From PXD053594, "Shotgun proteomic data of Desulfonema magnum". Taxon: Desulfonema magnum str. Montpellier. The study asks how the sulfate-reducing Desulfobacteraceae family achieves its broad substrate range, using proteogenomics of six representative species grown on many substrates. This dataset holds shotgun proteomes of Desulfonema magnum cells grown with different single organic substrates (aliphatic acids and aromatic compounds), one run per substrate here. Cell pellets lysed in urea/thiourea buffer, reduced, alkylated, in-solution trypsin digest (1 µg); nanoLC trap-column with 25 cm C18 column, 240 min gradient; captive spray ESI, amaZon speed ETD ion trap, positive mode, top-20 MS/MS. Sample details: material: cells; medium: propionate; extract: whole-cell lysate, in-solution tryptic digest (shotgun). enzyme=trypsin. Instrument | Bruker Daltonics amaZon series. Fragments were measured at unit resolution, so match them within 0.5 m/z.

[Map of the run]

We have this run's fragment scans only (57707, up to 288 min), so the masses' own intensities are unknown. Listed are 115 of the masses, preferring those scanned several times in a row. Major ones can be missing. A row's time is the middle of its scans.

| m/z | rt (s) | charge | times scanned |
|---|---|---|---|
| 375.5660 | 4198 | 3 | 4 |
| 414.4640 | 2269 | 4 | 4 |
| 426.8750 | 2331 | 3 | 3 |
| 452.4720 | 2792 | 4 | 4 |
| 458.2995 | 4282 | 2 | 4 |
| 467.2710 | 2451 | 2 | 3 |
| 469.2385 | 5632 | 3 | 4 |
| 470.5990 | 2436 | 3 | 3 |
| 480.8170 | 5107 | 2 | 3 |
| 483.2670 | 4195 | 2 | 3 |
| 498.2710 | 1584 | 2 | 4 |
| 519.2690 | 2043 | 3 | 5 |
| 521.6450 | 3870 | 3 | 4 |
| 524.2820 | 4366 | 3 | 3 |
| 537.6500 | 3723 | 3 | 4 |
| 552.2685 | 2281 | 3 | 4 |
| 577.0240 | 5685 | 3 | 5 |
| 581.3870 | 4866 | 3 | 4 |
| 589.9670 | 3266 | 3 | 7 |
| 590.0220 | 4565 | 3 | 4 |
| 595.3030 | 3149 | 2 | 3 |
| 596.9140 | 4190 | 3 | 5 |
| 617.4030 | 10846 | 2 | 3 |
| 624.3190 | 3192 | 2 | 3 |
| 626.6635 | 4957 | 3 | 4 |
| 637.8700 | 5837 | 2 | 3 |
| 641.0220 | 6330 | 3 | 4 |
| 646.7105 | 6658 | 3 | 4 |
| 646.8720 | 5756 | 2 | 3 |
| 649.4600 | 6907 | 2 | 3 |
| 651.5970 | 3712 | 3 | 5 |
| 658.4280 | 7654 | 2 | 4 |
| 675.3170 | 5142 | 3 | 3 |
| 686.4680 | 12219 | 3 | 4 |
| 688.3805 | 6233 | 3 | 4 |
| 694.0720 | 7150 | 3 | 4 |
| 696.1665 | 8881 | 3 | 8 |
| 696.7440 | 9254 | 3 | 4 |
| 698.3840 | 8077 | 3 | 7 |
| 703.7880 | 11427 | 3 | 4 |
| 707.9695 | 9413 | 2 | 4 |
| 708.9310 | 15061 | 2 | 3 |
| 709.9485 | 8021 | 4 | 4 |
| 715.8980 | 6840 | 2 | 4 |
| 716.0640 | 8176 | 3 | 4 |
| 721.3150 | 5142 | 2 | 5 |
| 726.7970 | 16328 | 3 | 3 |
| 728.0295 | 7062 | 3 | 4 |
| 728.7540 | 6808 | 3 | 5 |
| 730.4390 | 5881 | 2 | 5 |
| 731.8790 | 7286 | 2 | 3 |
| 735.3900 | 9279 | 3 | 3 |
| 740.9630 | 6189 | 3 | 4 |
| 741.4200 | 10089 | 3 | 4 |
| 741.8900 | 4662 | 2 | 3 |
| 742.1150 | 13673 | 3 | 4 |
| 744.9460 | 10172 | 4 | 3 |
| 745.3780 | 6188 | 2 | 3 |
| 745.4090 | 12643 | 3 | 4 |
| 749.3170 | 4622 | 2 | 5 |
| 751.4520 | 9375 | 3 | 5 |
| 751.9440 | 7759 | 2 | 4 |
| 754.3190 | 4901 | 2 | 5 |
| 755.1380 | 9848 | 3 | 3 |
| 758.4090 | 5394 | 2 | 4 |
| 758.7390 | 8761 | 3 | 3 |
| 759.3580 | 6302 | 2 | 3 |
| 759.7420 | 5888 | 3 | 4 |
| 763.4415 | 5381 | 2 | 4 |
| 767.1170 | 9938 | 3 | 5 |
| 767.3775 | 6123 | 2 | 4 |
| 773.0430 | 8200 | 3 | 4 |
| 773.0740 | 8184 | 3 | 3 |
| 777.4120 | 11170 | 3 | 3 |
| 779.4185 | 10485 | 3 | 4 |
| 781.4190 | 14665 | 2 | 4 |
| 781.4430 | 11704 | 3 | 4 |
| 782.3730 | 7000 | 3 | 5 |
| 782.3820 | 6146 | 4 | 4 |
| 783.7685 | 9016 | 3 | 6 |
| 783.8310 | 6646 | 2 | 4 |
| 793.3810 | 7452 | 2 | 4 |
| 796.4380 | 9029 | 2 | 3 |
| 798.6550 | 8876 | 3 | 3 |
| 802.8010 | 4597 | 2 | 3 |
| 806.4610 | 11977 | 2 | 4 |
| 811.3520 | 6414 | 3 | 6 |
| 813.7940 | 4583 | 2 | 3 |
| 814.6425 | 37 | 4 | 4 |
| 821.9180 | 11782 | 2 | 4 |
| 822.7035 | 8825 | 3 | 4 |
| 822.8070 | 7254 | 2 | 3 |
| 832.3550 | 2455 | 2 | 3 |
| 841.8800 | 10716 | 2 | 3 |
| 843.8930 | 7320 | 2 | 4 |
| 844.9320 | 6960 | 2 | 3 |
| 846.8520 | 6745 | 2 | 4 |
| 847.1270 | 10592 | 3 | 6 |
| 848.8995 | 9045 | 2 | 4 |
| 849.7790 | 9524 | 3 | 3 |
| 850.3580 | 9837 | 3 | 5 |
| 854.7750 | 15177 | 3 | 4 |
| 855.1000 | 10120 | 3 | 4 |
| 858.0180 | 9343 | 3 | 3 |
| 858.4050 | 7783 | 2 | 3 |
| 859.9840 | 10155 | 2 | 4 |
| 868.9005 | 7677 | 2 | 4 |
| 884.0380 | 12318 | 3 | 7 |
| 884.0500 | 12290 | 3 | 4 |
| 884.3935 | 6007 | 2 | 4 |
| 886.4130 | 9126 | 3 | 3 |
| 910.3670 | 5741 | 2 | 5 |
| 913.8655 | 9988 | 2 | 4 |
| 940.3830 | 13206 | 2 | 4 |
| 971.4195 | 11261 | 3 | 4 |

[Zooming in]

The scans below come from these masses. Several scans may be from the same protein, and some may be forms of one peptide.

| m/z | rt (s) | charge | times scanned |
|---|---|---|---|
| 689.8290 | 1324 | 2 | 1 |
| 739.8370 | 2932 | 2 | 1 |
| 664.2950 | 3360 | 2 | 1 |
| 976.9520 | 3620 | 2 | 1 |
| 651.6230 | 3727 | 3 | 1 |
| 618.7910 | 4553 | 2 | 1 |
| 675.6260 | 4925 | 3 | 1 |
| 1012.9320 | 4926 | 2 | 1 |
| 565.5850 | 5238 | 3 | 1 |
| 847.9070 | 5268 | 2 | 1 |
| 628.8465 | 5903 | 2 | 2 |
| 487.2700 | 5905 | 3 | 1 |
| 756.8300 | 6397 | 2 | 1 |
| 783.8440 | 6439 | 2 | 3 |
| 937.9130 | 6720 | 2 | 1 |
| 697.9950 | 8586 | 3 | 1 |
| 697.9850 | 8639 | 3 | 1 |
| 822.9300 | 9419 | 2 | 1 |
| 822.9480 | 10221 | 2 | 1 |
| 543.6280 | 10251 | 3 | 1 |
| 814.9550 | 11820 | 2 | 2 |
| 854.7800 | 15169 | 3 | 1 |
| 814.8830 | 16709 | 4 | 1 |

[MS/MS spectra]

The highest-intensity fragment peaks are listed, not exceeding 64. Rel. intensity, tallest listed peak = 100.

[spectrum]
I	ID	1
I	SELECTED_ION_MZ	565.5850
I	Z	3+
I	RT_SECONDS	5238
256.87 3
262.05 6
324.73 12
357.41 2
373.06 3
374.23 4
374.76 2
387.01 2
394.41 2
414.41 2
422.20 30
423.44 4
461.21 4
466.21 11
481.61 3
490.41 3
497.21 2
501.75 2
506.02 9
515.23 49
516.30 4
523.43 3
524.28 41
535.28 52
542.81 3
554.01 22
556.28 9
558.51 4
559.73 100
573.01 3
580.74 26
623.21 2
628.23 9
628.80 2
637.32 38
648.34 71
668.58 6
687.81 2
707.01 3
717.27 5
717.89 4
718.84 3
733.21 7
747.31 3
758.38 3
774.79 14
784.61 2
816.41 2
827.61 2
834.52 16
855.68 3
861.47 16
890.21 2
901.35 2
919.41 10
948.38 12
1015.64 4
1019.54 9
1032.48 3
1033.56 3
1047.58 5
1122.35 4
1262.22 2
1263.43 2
Putative peptide: KWMDDGQSVLLC[Carbamidomethyl]DK [firm, 99%]
From: Adenylylsulfate reductase, subunit alpha (aprA, A0A975BU68)
Annotation: 324.73: y5²⁺ | 374.23: y6²⁺ | 422.20: y3 | 515.23: b9-H2O²⁺ | 524.28: b9²⁺ | 535.28: y4 | 559.73: parent-H2O³⁺ | 580.74: b10²⁺ | 628.23: b11-H2O²⁺ | 637.32: b11²⁺ | 648.34: y5 | 717.27: b12²⁺ | 733.21: b6 | 774.79: b13²⁺ or y13-H2O²⁺ | 816.41: y7-H2O | 834.52: y7 | 861.47: b7 | 948.38: b8 | 1019.54: y9 | 1047.58: b9

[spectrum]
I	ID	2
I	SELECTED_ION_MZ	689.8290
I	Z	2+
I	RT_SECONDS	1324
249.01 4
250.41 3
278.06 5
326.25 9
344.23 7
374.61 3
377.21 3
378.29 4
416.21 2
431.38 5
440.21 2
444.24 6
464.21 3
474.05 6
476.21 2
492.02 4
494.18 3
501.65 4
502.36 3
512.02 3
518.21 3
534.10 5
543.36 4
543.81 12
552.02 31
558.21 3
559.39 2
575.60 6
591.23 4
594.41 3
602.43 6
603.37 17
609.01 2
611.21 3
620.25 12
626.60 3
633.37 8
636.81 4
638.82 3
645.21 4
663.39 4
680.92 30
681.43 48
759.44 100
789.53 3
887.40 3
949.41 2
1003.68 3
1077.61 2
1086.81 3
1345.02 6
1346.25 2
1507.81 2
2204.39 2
Putative peptide: IYTNKPAC[Carbamidomethyl]GAQR [firm, 99%]
From: 4-hydroxybenzoyl-CoA reductase, alpha subunit (hcrA, A0A975BW57)
Annotation: 249.01: a2 | 378.29: b3 | 431.38: y4 | 444.24: y8²⁺ | 464.21: a4 | 474.05: b4-H2O | 492.02: b4 | 552.02: y10²⁺ | 591.23: y5 | 602.43: b5-H2O | 603.37: b5-NH3 | 620.25: b5 | 633.37: y11²⁺ | 645.21: y6-NH3 | 680.92: parent-H2O²⁺ | 759.44: y7 | 887.40: y8

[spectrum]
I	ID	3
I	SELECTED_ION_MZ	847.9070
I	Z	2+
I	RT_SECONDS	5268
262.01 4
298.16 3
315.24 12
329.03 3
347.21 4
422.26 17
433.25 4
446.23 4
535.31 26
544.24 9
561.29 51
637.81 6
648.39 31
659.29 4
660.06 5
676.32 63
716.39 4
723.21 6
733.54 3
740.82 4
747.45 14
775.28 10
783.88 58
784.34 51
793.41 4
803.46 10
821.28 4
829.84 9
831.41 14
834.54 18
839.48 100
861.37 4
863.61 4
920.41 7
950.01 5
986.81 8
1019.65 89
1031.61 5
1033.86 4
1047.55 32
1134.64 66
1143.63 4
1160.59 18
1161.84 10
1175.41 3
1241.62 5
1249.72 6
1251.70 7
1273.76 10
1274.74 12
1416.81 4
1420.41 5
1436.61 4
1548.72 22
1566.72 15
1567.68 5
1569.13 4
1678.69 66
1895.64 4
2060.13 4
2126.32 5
Same neutral mass as scan 1, at another charge and at about the same time. The peaks in common include that scan's b6, b7, b9, y3, y4, y5, y7 and y9.
Putative peptide: KWMDDGQSVLLC[Carbamidomethyl]DK [firm, 99%]
From: Adenylylsulfate reductase, subunit alpha (aprA, A0A975BU68)
Annotation: 298.16: b2-NH3 | 315.24: b2 | 422.26: y3 | 446.23: b3 | 535.31: y4 | 544.24: b4-NH3 | 561.29: b4 | 648.39: y5 | 659.29: b5-NH3 | 676.32: b5 | 716.39: b6-NH3 | 733.54: b6 | 747.45: y6 | 783.88: y13²⁺ | 834.54: y7 | 861.37: b7 | 920.41: a8 | 1019.65: y9 | 1047.55: b9 | 1134.64: y10 | 1143.63: b10-NH3 | 1160.59: b10 | 1249.72: y11 | 1273.76: b11 | 1416.81: b12-NH3 | 1548.72: b13 | 1566.72: y13 | 1567.68: y13 isotope

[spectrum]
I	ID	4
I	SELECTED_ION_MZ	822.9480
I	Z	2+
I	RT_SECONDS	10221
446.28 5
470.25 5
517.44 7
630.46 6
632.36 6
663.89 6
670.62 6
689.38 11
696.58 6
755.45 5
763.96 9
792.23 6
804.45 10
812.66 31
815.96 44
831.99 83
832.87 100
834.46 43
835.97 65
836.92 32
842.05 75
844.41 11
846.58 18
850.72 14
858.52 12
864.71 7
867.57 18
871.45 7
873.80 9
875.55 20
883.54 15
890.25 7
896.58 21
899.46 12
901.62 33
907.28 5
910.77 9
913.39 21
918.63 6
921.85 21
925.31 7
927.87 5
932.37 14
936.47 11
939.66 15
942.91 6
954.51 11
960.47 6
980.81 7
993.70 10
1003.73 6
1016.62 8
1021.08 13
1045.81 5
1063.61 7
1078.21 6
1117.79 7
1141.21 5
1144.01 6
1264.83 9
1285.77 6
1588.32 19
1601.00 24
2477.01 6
Putative peptide: GPILM[Oxidation]DTVTALAELGK [good, 90%]
From: Adenylylsulfate reductase, subunit alpha (aprA, A0A975BU68)
Annotation: 446.28: y4 | 517.44: y5 | 630.46: y6 | 689.38: y13²⁺ | 883.54: y9-H2O | 901.62: y9 | 1117.79: y11 | 1264.83: y12

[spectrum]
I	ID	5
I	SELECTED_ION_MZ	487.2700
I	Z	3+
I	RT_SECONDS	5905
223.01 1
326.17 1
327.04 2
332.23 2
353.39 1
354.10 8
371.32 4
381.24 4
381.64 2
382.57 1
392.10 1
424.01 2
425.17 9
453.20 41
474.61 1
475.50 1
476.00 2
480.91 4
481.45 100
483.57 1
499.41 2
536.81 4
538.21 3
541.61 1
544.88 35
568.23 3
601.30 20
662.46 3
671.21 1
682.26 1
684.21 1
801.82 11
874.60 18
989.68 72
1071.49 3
Putative peptide: EELVDIVYKPVR [firm, 99%]
From: Adenylylsulfate reductase, subunit alpha (aprA, A0A975BU68)
Annotation: 371.32: y3 | 381.24: y6²⁺ | 453.20: b4-H2O | 499.41: y4 | 544.88: y9²⁺ | 568.23: b5-H2O | 601.30: y10²⁺ | 662.46: y5 | 874.60: y7 | 989.68: y8

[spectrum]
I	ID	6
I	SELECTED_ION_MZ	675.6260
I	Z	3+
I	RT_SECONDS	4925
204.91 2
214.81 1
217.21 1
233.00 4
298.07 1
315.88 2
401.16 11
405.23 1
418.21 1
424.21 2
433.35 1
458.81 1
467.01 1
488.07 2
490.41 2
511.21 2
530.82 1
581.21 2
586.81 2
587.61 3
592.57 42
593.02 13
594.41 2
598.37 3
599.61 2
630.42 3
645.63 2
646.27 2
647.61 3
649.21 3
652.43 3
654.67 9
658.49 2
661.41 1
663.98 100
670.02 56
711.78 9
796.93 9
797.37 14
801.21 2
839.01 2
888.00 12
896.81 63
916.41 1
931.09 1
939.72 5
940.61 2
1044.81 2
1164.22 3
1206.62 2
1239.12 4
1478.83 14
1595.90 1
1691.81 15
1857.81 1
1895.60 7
Putative peptide: MTTVNGLFTSGDGVGC[Carbamidomethyl]SGHK [firm, 99%]
From: Adenylylsulfate reductase, subunit alpha (aprA, A0A975BU68)
Annotation: 233.00: b2 | 401.16: y8²⁺ | 592.57: y18-H2O³⁺ | 598.37: y18³⁺ | 654.67: y13²⁺ | 670.02: parent-H2O³⁺ | 711.78: y14²⁺ | 796.93: y16²⁺ | 801.21: y8 | 888.00: y18-H2O²⁺ | 896.81: y18²⁺ | 1478.83: y15 | 1691.81: y17

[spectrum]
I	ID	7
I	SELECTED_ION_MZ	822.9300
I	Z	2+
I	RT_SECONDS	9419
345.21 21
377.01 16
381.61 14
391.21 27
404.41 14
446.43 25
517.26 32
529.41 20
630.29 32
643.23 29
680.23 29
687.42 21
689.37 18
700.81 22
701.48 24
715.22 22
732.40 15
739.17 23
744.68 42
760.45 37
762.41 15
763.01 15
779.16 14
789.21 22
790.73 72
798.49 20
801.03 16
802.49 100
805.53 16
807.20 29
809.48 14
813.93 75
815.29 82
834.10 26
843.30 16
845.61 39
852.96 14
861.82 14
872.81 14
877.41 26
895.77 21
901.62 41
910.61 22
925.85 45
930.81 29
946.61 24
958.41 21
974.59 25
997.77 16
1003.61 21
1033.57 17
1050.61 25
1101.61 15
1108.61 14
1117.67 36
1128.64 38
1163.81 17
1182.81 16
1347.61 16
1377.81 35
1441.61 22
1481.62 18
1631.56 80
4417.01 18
Same precursor as scan 4, but 13 min earlier. The peaks in common include that scan's y4, y5, y6, y9, y11 and y13²⁺.
Putative peptide: GPILM[Oxidation]DTVTALAELGK [firm, 99%]
From: Adenylylsulfate reductase, subunit alpha (aprA, A0A975BU68)
Annotation: 446.43: y4 | 517.26: y5 | 630.29: y6 | 643.23: b6 | 689.37: y13²⁺ | 701.48: y7 | 744.68: b7 | 802.49: y8 | 813.93: parent-H2O²⁺ | 843.30: b8 | 901.62: y9 | 1117.67: y11 | 1128.64: b11 | 1377.81: y13 | 1441.61: b14

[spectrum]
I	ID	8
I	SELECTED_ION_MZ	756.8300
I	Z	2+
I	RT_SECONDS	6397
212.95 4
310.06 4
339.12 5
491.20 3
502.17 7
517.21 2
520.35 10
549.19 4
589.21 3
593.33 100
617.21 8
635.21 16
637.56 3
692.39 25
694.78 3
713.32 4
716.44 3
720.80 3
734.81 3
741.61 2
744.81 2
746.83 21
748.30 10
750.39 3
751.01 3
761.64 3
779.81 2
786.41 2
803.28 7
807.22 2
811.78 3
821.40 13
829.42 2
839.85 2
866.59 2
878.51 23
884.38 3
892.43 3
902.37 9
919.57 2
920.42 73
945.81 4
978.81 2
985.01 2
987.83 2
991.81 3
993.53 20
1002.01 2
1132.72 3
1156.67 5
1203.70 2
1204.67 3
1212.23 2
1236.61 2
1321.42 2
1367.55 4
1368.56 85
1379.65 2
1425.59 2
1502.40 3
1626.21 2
Putative peptide: SGPDYDWVPDAYK [firm, 99%]
From: Adenylylsulfate reductase, subunit alpha (aprA, A0A975BU68)
Annotation: 339.12: b4-H2O | 502.17: b5-H2O | 520.35: b5 | 593.33: y5 | 617.21: b6-H2O | 635.21: b6 | 692.39: y6 | 713.32: y12²⁺ | 803.28: b7-H2O | 821.40: b7 | 878.51: y7 | 892.43: a8 | 902.37: b8-H2O | 920.42: b8 | 993.53: y8 | 1156.67: y9 | 1368.56: y11 | 1425.59: y12

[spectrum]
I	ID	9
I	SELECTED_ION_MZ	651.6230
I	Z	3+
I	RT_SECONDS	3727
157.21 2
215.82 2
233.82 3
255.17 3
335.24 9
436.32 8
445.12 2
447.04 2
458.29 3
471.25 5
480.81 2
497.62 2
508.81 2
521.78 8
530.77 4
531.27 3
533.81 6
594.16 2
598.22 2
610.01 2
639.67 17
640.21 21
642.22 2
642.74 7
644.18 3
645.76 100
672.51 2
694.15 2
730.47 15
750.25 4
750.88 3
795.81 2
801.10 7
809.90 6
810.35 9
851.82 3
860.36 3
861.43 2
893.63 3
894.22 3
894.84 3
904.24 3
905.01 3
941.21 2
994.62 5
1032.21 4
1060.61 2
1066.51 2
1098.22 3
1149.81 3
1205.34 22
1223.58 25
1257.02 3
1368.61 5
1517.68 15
Putative peptide: ATHEYGAGTATYYMTTSK [firm, 99%]
From: Adenylylsulfate reductase, subunit alpha (aprA, A0A975BU68)
Annotation: 335.24: y3 | 436.32: y4 | 471.25: b10-H2O²⁺ | 521.78: b11-H2O²⁺ | 530.77: b11²⁺ | 639.67: y12-NH3²⁺ | 645.76: parent-H2O³⁺ | 694.15: b13²⁺ | 730.47: y6 or b7 | 809.90: b15²⁺ | 904.24: b17²⁺ | 994.62: y8 | 1060.61: b11 | 1223.58: y11 or b12 | 1368.61: b13-H2O | 1517.68: b14

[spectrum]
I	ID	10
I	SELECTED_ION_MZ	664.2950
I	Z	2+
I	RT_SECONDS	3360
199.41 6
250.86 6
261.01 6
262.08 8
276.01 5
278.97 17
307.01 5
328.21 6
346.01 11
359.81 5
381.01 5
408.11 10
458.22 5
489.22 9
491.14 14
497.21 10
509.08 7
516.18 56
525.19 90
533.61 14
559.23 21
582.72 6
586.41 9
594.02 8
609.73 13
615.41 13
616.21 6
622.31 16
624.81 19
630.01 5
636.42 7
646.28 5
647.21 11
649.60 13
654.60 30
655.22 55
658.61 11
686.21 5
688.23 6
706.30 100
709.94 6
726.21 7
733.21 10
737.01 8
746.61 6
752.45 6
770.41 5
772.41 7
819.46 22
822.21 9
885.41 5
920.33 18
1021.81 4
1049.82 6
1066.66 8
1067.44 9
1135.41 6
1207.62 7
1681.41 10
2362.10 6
Putative peptide: YDETIFC[Carbamidomethyl]HDK [firm, 99%]
From: 4-hydroxybenzoyl-CoA reductase, alpha subunit (hcrA, A0A975BW57)
Annotation: 261.01: b2-H2O | 262.08: y2 | 278.97: b2 | 408.11: b3 | 491.14: b4-H2O | 509.08: b4 | 516.18: y8-H2O²⁺ | 525.19: y8²⁺ | 533.61: b8²⁺ | 559.23: y4 | 582.72: y9²⁺ | 622.31: b5 | 655.22: parent-H2O²⁺ | 688.23: y5-H2O | 706.30: y5 | 819.46: y6 | 920.33: y7

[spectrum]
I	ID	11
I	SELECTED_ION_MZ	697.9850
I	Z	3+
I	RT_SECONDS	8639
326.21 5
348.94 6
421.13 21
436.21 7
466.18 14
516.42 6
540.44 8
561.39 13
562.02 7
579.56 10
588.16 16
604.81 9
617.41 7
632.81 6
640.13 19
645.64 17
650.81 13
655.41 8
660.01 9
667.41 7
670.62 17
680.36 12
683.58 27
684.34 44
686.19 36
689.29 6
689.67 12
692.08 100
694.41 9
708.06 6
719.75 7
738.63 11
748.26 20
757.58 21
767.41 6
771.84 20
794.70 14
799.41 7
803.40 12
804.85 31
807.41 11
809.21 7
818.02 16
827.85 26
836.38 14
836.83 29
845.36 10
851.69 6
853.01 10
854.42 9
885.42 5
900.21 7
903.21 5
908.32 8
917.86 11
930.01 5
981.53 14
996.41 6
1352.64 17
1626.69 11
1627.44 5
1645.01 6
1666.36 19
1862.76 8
Putative peptide: AWYPVWNSGSTYTLC[Carbamidomethyl]MR [firm, 99%]
From: Adenylylsulfate reductase, subunit alpha (aprA, A0A975BU68)
Annotation: 421.13: b3 | 466.18: y3 | 516.42: y8²⁺ | 561.39: y4-H2O | 588.16: y10²⁺ | 617.41: b5 | 645.64: y11²⁺ | 680.36: y5 | 692.08: parent-H2O³⁺ | 738.63: y12²⁺ | 748.26: b13-H2O²⁺ | 757.58: b13²⁺ | 803.40: b6 | 804.85: b14-H2O²⁺ | 827.85: y14-NH3²⁺ or y14-H2O²⁺ | 836.83: y14²⁺ | 917.86: y15²⁺ | 1626.69: b14

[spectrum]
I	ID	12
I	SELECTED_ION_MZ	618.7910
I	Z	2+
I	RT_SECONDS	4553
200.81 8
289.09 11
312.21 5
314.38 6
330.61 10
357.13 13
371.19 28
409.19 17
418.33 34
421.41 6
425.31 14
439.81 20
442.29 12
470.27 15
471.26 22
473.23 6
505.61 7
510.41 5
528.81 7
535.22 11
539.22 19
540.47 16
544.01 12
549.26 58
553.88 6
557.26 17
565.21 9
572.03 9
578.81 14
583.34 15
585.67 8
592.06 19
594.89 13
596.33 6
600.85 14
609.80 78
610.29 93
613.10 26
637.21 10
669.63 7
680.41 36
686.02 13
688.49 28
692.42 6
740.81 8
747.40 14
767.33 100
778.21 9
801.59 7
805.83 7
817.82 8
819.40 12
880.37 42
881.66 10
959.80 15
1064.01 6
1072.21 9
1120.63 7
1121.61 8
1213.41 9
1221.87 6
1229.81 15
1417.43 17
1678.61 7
Putative peptide: VGAELSMMENR [firm, 99%]
From: Adenylylsulfate reductase, subunit alpha (aprA, A0A975BU68)
Annotation: 289.09: y2 | 357.13: b4 | 418.33: y3 | 442.29: a5 | 470.27: b5 | 539.22: b6-H2O | 549.26: y4 | 557.26: b6 | 609.80: parent-H2O²⁺ | 680.41: y5 | 688.49: b7 | 767.33: y6 | 819.40: b8 | 880.37: y7 | 1120.63: y10-NH3

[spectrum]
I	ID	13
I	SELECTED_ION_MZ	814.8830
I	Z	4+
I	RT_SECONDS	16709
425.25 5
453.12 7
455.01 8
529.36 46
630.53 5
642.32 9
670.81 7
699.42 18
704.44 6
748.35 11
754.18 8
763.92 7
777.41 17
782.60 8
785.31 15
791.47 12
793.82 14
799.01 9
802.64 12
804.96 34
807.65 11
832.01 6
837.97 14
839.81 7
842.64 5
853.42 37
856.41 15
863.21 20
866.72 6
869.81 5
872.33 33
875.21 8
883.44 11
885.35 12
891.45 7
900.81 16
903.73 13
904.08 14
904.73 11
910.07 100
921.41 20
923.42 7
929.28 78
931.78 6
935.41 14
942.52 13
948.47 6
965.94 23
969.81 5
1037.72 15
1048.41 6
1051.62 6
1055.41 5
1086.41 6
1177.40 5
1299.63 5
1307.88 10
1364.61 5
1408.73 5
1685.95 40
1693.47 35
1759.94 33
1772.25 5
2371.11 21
Putative peptide: EDLIFDLGC[Carbamidomethyl]HVDDSVHLFEEWGLPVWK as its M+1 isotope [good, 90%]
From: Adenylylsulfate reductase, subunit alpha (aprA, A0A975BU68)
Annotation: 529.36: y4 | 642.32: y5 | 699.42: y6 | 748.35: b19³⁺ | 785.31: y19³⁺ or b20-H2O³⁺ | 791.47: b20³⁺ | 853.42: b21³⁺ | 872.33: b22³⁺ | 885.35: y7 or b8-H2O | 903.73: b8 | 904.08: b23-H2O³⁺ | 910.07: b23³⁺ | 921.41: y15²⁺ | 929.28: y23³⁺ | 942.52: b24³⁺ | 1299.63: b11 | 1307.88: b22²⁺ | 1364.61: b23²⁺ | 2371.11: b20

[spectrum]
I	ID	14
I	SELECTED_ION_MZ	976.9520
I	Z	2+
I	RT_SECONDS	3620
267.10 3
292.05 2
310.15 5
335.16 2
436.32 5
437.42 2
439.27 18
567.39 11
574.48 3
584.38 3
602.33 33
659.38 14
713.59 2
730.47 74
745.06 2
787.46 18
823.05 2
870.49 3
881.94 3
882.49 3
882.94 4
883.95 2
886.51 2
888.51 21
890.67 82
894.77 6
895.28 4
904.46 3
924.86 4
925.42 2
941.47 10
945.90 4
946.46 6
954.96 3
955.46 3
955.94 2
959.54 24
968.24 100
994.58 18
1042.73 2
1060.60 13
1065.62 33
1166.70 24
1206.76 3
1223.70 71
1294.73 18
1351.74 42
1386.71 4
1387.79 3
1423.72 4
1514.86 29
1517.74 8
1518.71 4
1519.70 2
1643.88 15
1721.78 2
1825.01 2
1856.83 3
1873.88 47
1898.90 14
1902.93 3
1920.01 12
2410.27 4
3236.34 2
Same neutral mass as scan 9, in a different charge state, but 2 min earlier. Shared peaks include scan 9's b11, b14, y3, y4 and y8.
Putative peptide: ATHEYGAGTATYYMTTSK [firm, 99%]
From: Adenylylsulfate reductase, subunit alpha (aprA, A0A975BU68)
Annotation: 310.15: b3 | 335.16: y3 | 436.32: y4 | 439.27: b4 | 567.39: y5 | 574.48: a5 | 584.38: b5-H2O | 602.33: b5 | 659.38: b6 | 730.47: y6 or b7 | 787.46: b8 | 870.49: b9-H2O | 881.94: y16-H2O²⁺ | 888.51: b9 | 890.67: y16²⁺ | 941.47: b10-H2O or y17²⁺ | 959.54: b10 | 968.24: parent-H2O²⁺ | 994.58: y8 | 1042.73: b11-H2O | 1060.60: b11 | 1065.62: y9 | 1166.70: y10 | 1223.70: y11 | 1294.73: y12 | 1351.74: y13 | 1386.71: b13 | 1387.79: b13 isotope | 1514.86: y14 | 1517.74: b14 | 1518.71: b14 isotope | 1643.88: y15

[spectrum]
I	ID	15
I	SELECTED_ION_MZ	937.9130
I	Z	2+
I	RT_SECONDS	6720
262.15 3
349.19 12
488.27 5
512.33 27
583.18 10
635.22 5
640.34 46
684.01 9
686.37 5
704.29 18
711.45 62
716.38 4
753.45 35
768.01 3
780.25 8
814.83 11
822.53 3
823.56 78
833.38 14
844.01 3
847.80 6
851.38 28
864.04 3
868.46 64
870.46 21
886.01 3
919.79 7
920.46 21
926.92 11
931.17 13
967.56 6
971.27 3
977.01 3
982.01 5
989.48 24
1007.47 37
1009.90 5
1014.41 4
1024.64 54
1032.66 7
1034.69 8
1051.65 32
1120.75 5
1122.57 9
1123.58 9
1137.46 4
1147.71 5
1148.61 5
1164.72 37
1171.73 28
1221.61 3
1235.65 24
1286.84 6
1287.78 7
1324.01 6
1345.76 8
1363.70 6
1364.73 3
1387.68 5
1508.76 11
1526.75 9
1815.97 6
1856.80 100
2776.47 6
Putative peptide: VESGDTDFGVDLGAYSSR [firm, 99%]
From: 4-hydroxybenzoyl-CoA reductase, alpha subunit (hcrA, A0A975BW57)
Annotation: 262.15: y2 | 349.19: y3 | 488.27: b5 | 512.33: y4 | 583.18: y5 | 640.34: y6 | 686.37: b7-H2O | 704.29: b7 | 753.45: y7 | 780.25: y15²⁺ | 814.83: y16-H2O²⁺ | 833.38: b8-H2O | 851.38: b8 | 868.46: y8 | 967.56: y9 | 989.48: b10-H2O | 1007.47: b10 | 1024.64: y10 | 1122.57: b11 | 1171.73: y11 | 1235.65: b12 | 1286.84: y12 | 1345.76: b14-H2O | 1363.70: b14 | 1364.73: b14 isotope | 1387.68: y13 | 1508.76: b15-H2O | 1526.75: b15

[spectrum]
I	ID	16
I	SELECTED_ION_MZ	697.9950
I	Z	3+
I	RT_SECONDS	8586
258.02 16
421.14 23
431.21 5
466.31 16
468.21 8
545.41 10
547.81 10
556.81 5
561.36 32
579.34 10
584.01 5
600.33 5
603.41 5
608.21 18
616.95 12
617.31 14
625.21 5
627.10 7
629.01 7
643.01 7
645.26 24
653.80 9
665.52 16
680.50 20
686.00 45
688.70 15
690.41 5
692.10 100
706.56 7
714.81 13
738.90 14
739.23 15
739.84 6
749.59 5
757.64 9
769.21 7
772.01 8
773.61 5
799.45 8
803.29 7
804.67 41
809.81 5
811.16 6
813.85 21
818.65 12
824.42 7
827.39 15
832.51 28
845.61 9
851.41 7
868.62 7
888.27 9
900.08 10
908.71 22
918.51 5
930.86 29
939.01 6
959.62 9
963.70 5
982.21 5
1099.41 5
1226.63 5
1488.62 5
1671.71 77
Same precursor as scan 11. The peaks in common include that scan's b3, b5, b6, b13²⁺, y3, y5 and y11²⁺.
Putative peptide: AWYPVWNSGSTYTLC[Carbamidomethyl]MR [good, 90%]
From: Adenylylsulfate reductase, subunit alpha (aprA, A0A975BU68)
Annotation: 258.02: b2 | 421.14: b3 | 466.31: y3 | 561.36: y4-H2O | 579.34: y4 | 617.31: b5 | 625.21: b11²⁺ | 645.26: y11²⁺ | 680.50: y5 | 692.10: parent-H2O³⁺ | 757.64: b13²⁺ | 803.29: b6 | 804.67: b14-H2O²⁺ | 813.85: b14²⁺ | 827.39: y14-H2O²⁺ | 959.62: b16²⁺ | 1671.71: y14

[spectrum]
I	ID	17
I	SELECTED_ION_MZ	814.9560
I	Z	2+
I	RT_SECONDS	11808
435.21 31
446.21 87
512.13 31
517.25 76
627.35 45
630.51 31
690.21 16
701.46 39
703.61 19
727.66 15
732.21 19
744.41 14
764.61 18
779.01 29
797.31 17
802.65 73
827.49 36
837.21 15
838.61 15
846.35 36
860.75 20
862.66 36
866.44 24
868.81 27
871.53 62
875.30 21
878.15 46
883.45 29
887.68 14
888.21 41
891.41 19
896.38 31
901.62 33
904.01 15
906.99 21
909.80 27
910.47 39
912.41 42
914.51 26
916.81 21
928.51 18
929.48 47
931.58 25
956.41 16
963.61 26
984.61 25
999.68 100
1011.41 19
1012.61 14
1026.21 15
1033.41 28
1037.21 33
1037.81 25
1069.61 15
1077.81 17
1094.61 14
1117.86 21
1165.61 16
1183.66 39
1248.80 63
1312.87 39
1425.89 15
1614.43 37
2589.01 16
Compared with scan 7, this peptide measures about 15.95 Da lighter. Shared peaks include that scan's y4, y5, y6, y7, y8, y9 and y11. Shifted by that mass: scan 7's b6 to 627.35, b8 to 827.49, b14 to 1425.89.
Putative peptide: GPILMDTVTALAELGK [firm, 99%]
From: Adenylylsulfate reductase, subunit alpha (aprA, A0A975BU68)
Annotation: 446.21: y4 | 512.13: b5 | 517.25: y5 | 627.35: b6 | 630.51: y6 | 701.46: y7 | 802.65: y8 | 827.49: b8 | 883.45: y9-H2O | 901.62: y9 | 910.47: b9-H2O | 928.51: b9 | 984.61: y10-H2O | 999.68: b10 | 1094.61: b11-H2O | 1117.86: y11 | 1165.61: b12-H2O | 1183.66: b12 | 1248.80: y12 | 1312.87: b13 | 1425.89: b14

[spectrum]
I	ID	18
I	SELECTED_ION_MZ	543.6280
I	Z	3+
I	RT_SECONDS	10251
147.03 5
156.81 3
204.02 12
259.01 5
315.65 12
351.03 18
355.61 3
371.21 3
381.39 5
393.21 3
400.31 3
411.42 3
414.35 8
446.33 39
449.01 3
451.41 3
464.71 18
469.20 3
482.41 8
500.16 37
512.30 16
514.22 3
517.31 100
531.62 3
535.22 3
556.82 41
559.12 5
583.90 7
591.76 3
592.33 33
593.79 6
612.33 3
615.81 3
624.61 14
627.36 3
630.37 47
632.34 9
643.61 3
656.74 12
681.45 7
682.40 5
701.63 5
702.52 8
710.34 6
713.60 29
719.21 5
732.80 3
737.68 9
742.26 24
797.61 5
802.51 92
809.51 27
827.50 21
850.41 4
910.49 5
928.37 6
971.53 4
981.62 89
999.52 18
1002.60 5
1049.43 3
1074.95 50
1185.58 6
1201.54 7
Same neutral mass as scan 17, at another charge, but 26 min earlier. The peaks in common include that scan's b6, b8, b9, b10, y4, y5, y6 and y8.
Putative peptide: GPILMDTVTALAELGK [firm, 99%]
From: Adenylylsulfate reductase, subunit alpha (aprA, A0A975BU68)
Annotation: 147.03: y1 | 204.02: y2 | 315.65: y6²⁺ | 381.39: b4 | 414.35: b8²⁺ | 446.33: y4 | 451.41: y9²⁺ | 464.71: b9²⁺ | 500.16: b10²⁺ | 512.30: b5 | 517.31: y5 | 556.82: b11²⁺ | 592.33: b12²⁺ | 612.33: y6-H2O | 624.61: y12²⁺ | 627.36: b6 | 630.37: y6 | 656.74: b13²⁺ | 681.45: y13²⁺ | 710.34: b7-H2O | 713.60: b14²⁺ | 737.68: y14²⁺ | 742.26: b15²⁺ | 802.51: y8 | 809.51: b8-H2O | 827.50: b8 | 910.49: b9-H2O | 928.37: b9 | 999.52: b10 | 1002.60: y10

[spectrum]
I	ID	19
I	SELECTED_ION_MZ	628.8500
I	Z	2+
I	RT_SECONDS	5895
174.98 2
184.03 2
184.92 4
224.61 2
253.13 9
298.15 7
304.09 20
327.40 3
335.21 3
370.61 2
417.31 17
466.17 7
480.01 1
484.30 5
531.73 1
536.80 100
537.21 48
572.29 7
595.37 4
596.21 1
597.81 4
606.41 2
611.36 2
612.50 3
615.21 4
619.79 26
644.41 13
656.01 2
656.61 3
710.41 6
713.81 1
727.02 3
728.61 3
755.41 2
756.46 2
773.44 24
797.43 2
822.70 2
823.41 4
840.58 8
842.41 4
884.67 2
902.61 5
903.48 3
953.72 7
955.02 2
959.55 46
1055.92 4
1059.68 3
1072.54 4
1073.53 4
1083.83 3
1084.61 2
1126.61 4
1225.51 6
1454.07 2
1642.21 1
Putative peptide: LALGEENILER [firm, 99%]
From: Adenylylsulfate reductase, subunit alpha (aprA, A0A975BU68)
Annotation: 174.98: y1 | 298.15: b3 | 304.09: y2 | 327.40: a4 | 417.31: y3 | 466.17: b5-H2O | 484.30: b5 | 536.80: y9²⁺ | 572.29: y10²⁺ | 595.37: b6-H2O | 596.21: b6-H2O isotope | 619.79: parent-H2O²⁺ | 644.41: y5 | 710.41: b7-NH3 | 755.41: y6-H2O | 773.44: y6 | 823.41: b8-NH3 | 840.58: b8 | 884.67: y7-H2O | 902.61: y7 | 903.48: y7 isotope | 953.72: b9 | 959.55: y8 | 1072.54: y9 | 1126.61: y10-NH3

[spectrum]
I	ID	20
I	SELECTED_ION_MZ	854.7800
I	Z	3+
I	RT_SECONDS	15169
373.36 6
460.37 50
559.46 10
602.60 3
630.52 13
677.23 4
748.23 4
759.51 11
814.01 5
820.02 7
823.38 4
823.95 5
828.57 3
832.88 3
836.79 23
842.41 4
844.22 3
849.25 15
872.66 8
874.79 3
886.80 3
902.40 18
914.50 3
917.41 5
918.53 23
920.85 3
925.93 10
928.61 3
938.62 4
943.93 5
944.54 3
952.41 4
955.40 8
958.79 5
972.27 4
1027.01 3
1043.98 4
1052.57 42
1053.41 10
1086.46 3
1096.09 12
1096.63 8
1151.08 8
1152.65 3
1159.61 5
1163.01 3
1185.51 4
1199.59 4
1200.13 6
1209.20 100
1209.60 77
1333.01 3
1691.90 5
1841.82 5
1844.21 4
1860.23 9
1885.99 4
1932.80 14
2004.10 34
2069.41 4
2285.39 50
Putative peptide: YVGDEIAAVAATDLETALEAVSLIK [firm, 99%]
From: 4-hydroxybenzoyl-CoA reductase, alpha subunit (hcrA, A0A975BW57)
Annotation: 373.36: y3 | 460.37: y4 | 559.46: y5 | 630.52: y6 | 759.51: y7 | 814.01: y16-H2O²⁺ | 836.79: b17-H2O²⁺ | 849.25: parent-H2O³⁺ | 872.66: y8 | 902.40: b18²⁺ | 918.53: b9 | 1199.59: b24-H2O²⁺ | 1885.99: y19 | 2004.10: b20

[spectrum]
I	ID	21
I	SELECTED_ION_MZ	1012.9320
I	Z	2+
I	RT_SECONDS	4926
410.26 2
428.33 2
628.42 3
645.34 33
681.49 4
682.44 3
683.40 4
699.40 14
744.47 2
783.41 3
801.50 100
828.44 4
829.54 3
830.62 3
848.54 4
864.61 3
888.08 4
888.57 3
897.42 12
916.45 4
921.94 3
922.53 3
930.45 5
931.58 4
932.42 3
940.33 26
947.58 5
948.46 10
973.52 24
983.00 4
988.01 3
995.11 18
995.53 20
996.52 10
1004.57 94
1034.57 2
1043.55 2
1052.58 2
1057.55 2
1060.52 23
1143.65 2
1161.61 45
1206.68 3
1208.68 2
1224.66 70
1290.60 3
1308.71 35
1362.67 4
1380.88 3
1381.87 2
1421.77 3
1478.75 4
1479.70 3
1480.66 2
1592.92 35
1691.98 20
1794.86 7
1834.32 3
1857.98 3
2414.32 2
Same neutral mass as scan 6, in a different charge state and at about the same time. Shared peaks include that scan's y8, y15 and y17.
Putative peptide: MTTVNGLFTSGDGVGC[Carbamidomethyl]SGHK [firm, 99%]
From: Adenylylsulfate reductase, subunit alpha (aprA, A0A975BU68)
Annotation: 410.26: y4-H2O | 428.33: y4 | 628.42: y6-NH3 | 645.34: y6 | 699.40: b7-H2O | 744.47: y7 | 783.41: y8-H2O | 801.50: y8 | 864.61: b8 | 888.08: y18-H2O²⁺ | 916.45: y9 | 940.33: b19²⁺ | 948.46: b9-NH3 | 973.52: y10 | 1034.57: b10-H2O | 1043.55: y11-NH3 | 1052.58: b10 | 1060.52: y11 | 1143.65: y12-H2O | 1161.61: y12 | 1206.68: b12-H2O | 1224.66: b12 | 1290.60: y13-H2O | 1308.71: y13 | 1362.67: b14-H2O | 1380.88: b14 | 1381.87: b14 isotope | 1421.77: y14 | 1478.75: y15 | 1479.70: y15 isotope | 1592.92: y16 | 1691.98: y17

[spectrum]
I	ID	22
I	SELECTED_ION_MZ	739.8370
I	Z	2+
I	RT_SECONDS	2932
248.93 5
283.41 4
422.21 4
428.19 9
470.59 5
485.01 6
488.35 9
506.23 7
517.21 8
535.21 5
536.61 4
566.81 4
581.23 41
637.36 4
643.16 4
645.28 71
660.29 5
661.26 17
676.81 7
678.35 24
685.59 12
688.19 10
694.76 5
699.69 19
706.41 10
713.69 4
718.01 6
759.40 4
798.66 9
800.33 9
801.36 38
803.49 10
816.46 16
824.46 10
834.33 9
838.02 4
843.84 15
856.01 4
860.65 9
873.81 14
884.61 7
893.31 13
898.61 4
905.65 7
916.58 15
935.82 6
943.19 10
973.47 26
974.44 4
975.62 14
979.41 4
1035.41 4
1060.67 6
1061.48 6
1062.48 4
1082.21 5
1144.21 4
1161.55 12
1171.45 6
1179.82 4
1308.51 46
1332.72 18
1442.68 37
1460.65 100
Relative to scan 21, this peptide measures about 546.19 Da lighter. The peaks in common include that scan's y4, y6, y8, y9, y10, y12 and y13. Shifted by that mass: that scan's b10 to 506.23 (b5 here), b12 to 678.35 (b7 here), b14 to 834.33 (b9 here).
Putative peptide: GLFTSGDGVGC[Carbamidomethyl]SGHK [firm, 99%]
From: Adenylylsulfate reductase, subunit alpha (aprA, A0A975BU68)
Annotation: 428.19: y4 | 488.35: b5-H2O | 506.23: b5 | 581.23: y12²⁺ | 645.28: y6 | 660.29: b7-H2O | 678.35: b7 | 801.36: y8 | 816.46: b9-H2O | 834.33: b9 | 916.58: y9 | 973.47: y10 | 974.44: y10 isotope | 1161.55: y12 | 1308.51: y13 | 1332.72: b14

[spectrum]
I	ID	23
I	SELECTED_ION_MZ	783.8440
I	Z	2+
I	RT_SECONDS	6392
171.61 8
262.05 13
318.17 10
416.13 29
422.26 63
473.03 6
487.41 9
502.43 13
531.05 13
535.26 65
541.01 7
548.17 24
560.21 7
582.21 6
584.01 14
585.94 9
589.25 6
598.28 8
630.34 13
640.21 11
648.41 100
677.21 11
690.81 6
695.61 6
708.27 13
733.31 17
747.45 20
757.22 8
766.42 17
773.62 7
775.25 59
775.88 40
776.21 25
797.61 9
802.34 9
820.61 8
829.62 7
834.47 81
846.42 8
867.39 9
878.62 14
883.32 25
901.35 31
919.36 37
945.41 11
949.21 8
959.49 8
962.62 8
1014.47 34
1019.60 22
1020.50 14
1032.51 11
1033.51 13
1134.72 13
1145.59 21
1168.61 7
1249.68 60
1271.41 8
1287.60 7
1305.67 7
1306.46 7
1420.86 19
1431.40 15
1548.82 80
Compared with scan 1, this peptide measures about 128.06 Da lighter. Shared peaks include scan 1's y3, y4, y5, y7 and y9. Moved by the same mass: scan 1's b7 to 733.31 (b6 here), b9 to 919.36 (b8 here).
Putative peptide: WMDDGQSVLLC[Carbamidomethyl]DK [firm, 99%]
From: Adenylylsulfate reductase, subunit alpha (aprA, A0A975BU68)
Annotation: 262.05: y2 | 318.17: b2 | 416.13: b3-NH3 | 422.26: y3 | 473.03: y8-H2O²⁺ | 535.26: y4 | 548.17: b4 | 630.34: y5-H2O | 648.41: y5 | 690.81: y12²⁺ | 733.31: b6 | 747.45: y6 | 775.25: parent-H2O²⁺ | 802.34: b7-H2O | 834.47: y7 | 901.35: b8-H2O | 919.36: b8 | 962.62: y8 | 1014.47: b9-H2O | 1019.60: y9 | 1020.50: y9 isotope | 1032.51: b9 | 1134.72: y10 | 1145.59: b10 | 1249.68: y11 | 1287.60: b11-H2O | 1305.67: b11

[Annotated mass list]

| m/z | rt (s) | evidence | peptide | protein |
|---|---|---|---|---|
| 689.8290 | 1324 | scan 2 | IYTNKPAC[Carbamidomethyl]GAQR | hcrA |
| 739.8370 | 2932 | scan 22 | GLFTSGDGVGC[Carbamidomethyl]SGHK | aprA |
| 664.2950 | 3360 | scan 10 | YDETIFC[Carbamidomethyl]HDK | hcrA |
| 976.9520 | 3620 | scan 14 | ATHEYGAGTATYYMTTSK | aprA |
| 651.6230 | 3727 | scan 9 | ATHEYGAGTATYYMTTSK | aprA |
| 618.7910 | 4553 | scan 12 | VGAELSMMENR | aprA |
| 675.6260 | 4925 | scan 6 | MTTVNGLFTSGDGVGC[Carbamidomethyl]SGHK | aprA |
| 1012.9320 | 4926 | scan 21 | MTTVNGLFTSGDGVGC[Carbamidomethyl]SGHK | aprA |
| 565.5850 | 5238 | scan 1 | KWMDDGQSVLLC[Carbamidomethyl]DK | aprA |
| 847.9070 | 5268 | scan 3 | KWMDDGQSVLLC[Carbamidomethyl]DK | aprA |
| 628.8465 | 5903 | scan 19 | LALGEENILER | aprA |
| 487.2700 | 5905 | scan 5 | EELVDIVYKPVR | aprA |
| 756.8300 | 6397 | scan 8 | SGPDYDWVPDAYK | aprA |
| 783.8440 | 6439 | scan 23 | WMDDGQSVLLC[Carbamidomethyl]DK | aprA |
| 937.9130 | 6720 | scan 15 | VESGDTDFGVDLGAYSSR | hcrA |
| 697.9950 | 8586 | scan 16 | AWYPVWNSGSTYTLC[Carbamidomethyl]MR | aprA |
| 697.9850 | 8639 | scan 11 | AWYPVWNSGSTYTLC[Carbamidomethyl]MR | aprA |
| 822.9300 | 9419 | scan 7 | GPILM[Oxidation]DTVTALAELGK | aprA |
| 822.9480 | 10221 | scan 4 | GPILM[Oxidation]DTVTALAELGK | aprA |
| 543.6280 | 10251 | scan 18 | GPILMDTVTALAELGK | aprA |
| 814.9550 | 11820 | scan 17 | GPILMDTVTALAELGK | aprA |
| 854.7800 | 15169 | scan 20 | YVGDEIAAVAATDLETALEAVSLIK | hcrA |
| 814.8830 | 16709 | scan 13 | EDLIFDLGC[Carbamidomethyl]HVDDSVHLFEEWGLPVWK as its M+1 isotope | aprA |

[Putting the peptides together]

- Scans 1, 3, 4, 5, 6, 7, 8, 9, 11, 12, 13, 14, 16, 17, 18, 19, 21, 22 and 23: 12 peptides of Adenylylsulfate reductase, subunit alpha (aprA, A0A975BU68). These scans cover residues 44-57, 99-125, 175-185, 245-272, 344-359, 422-434, 446-465, 500-511 and 542-559 of its 660 residues.
- Scans 2, 10, 15 and 20: 4 peptides of 4-hydroxybenzoyl-CoA reductase, alpha subunit (hcrA, A0A975BW57). These scans cover residues 85-94, 97-121, 343-354 and 502-519 of its 786 residues.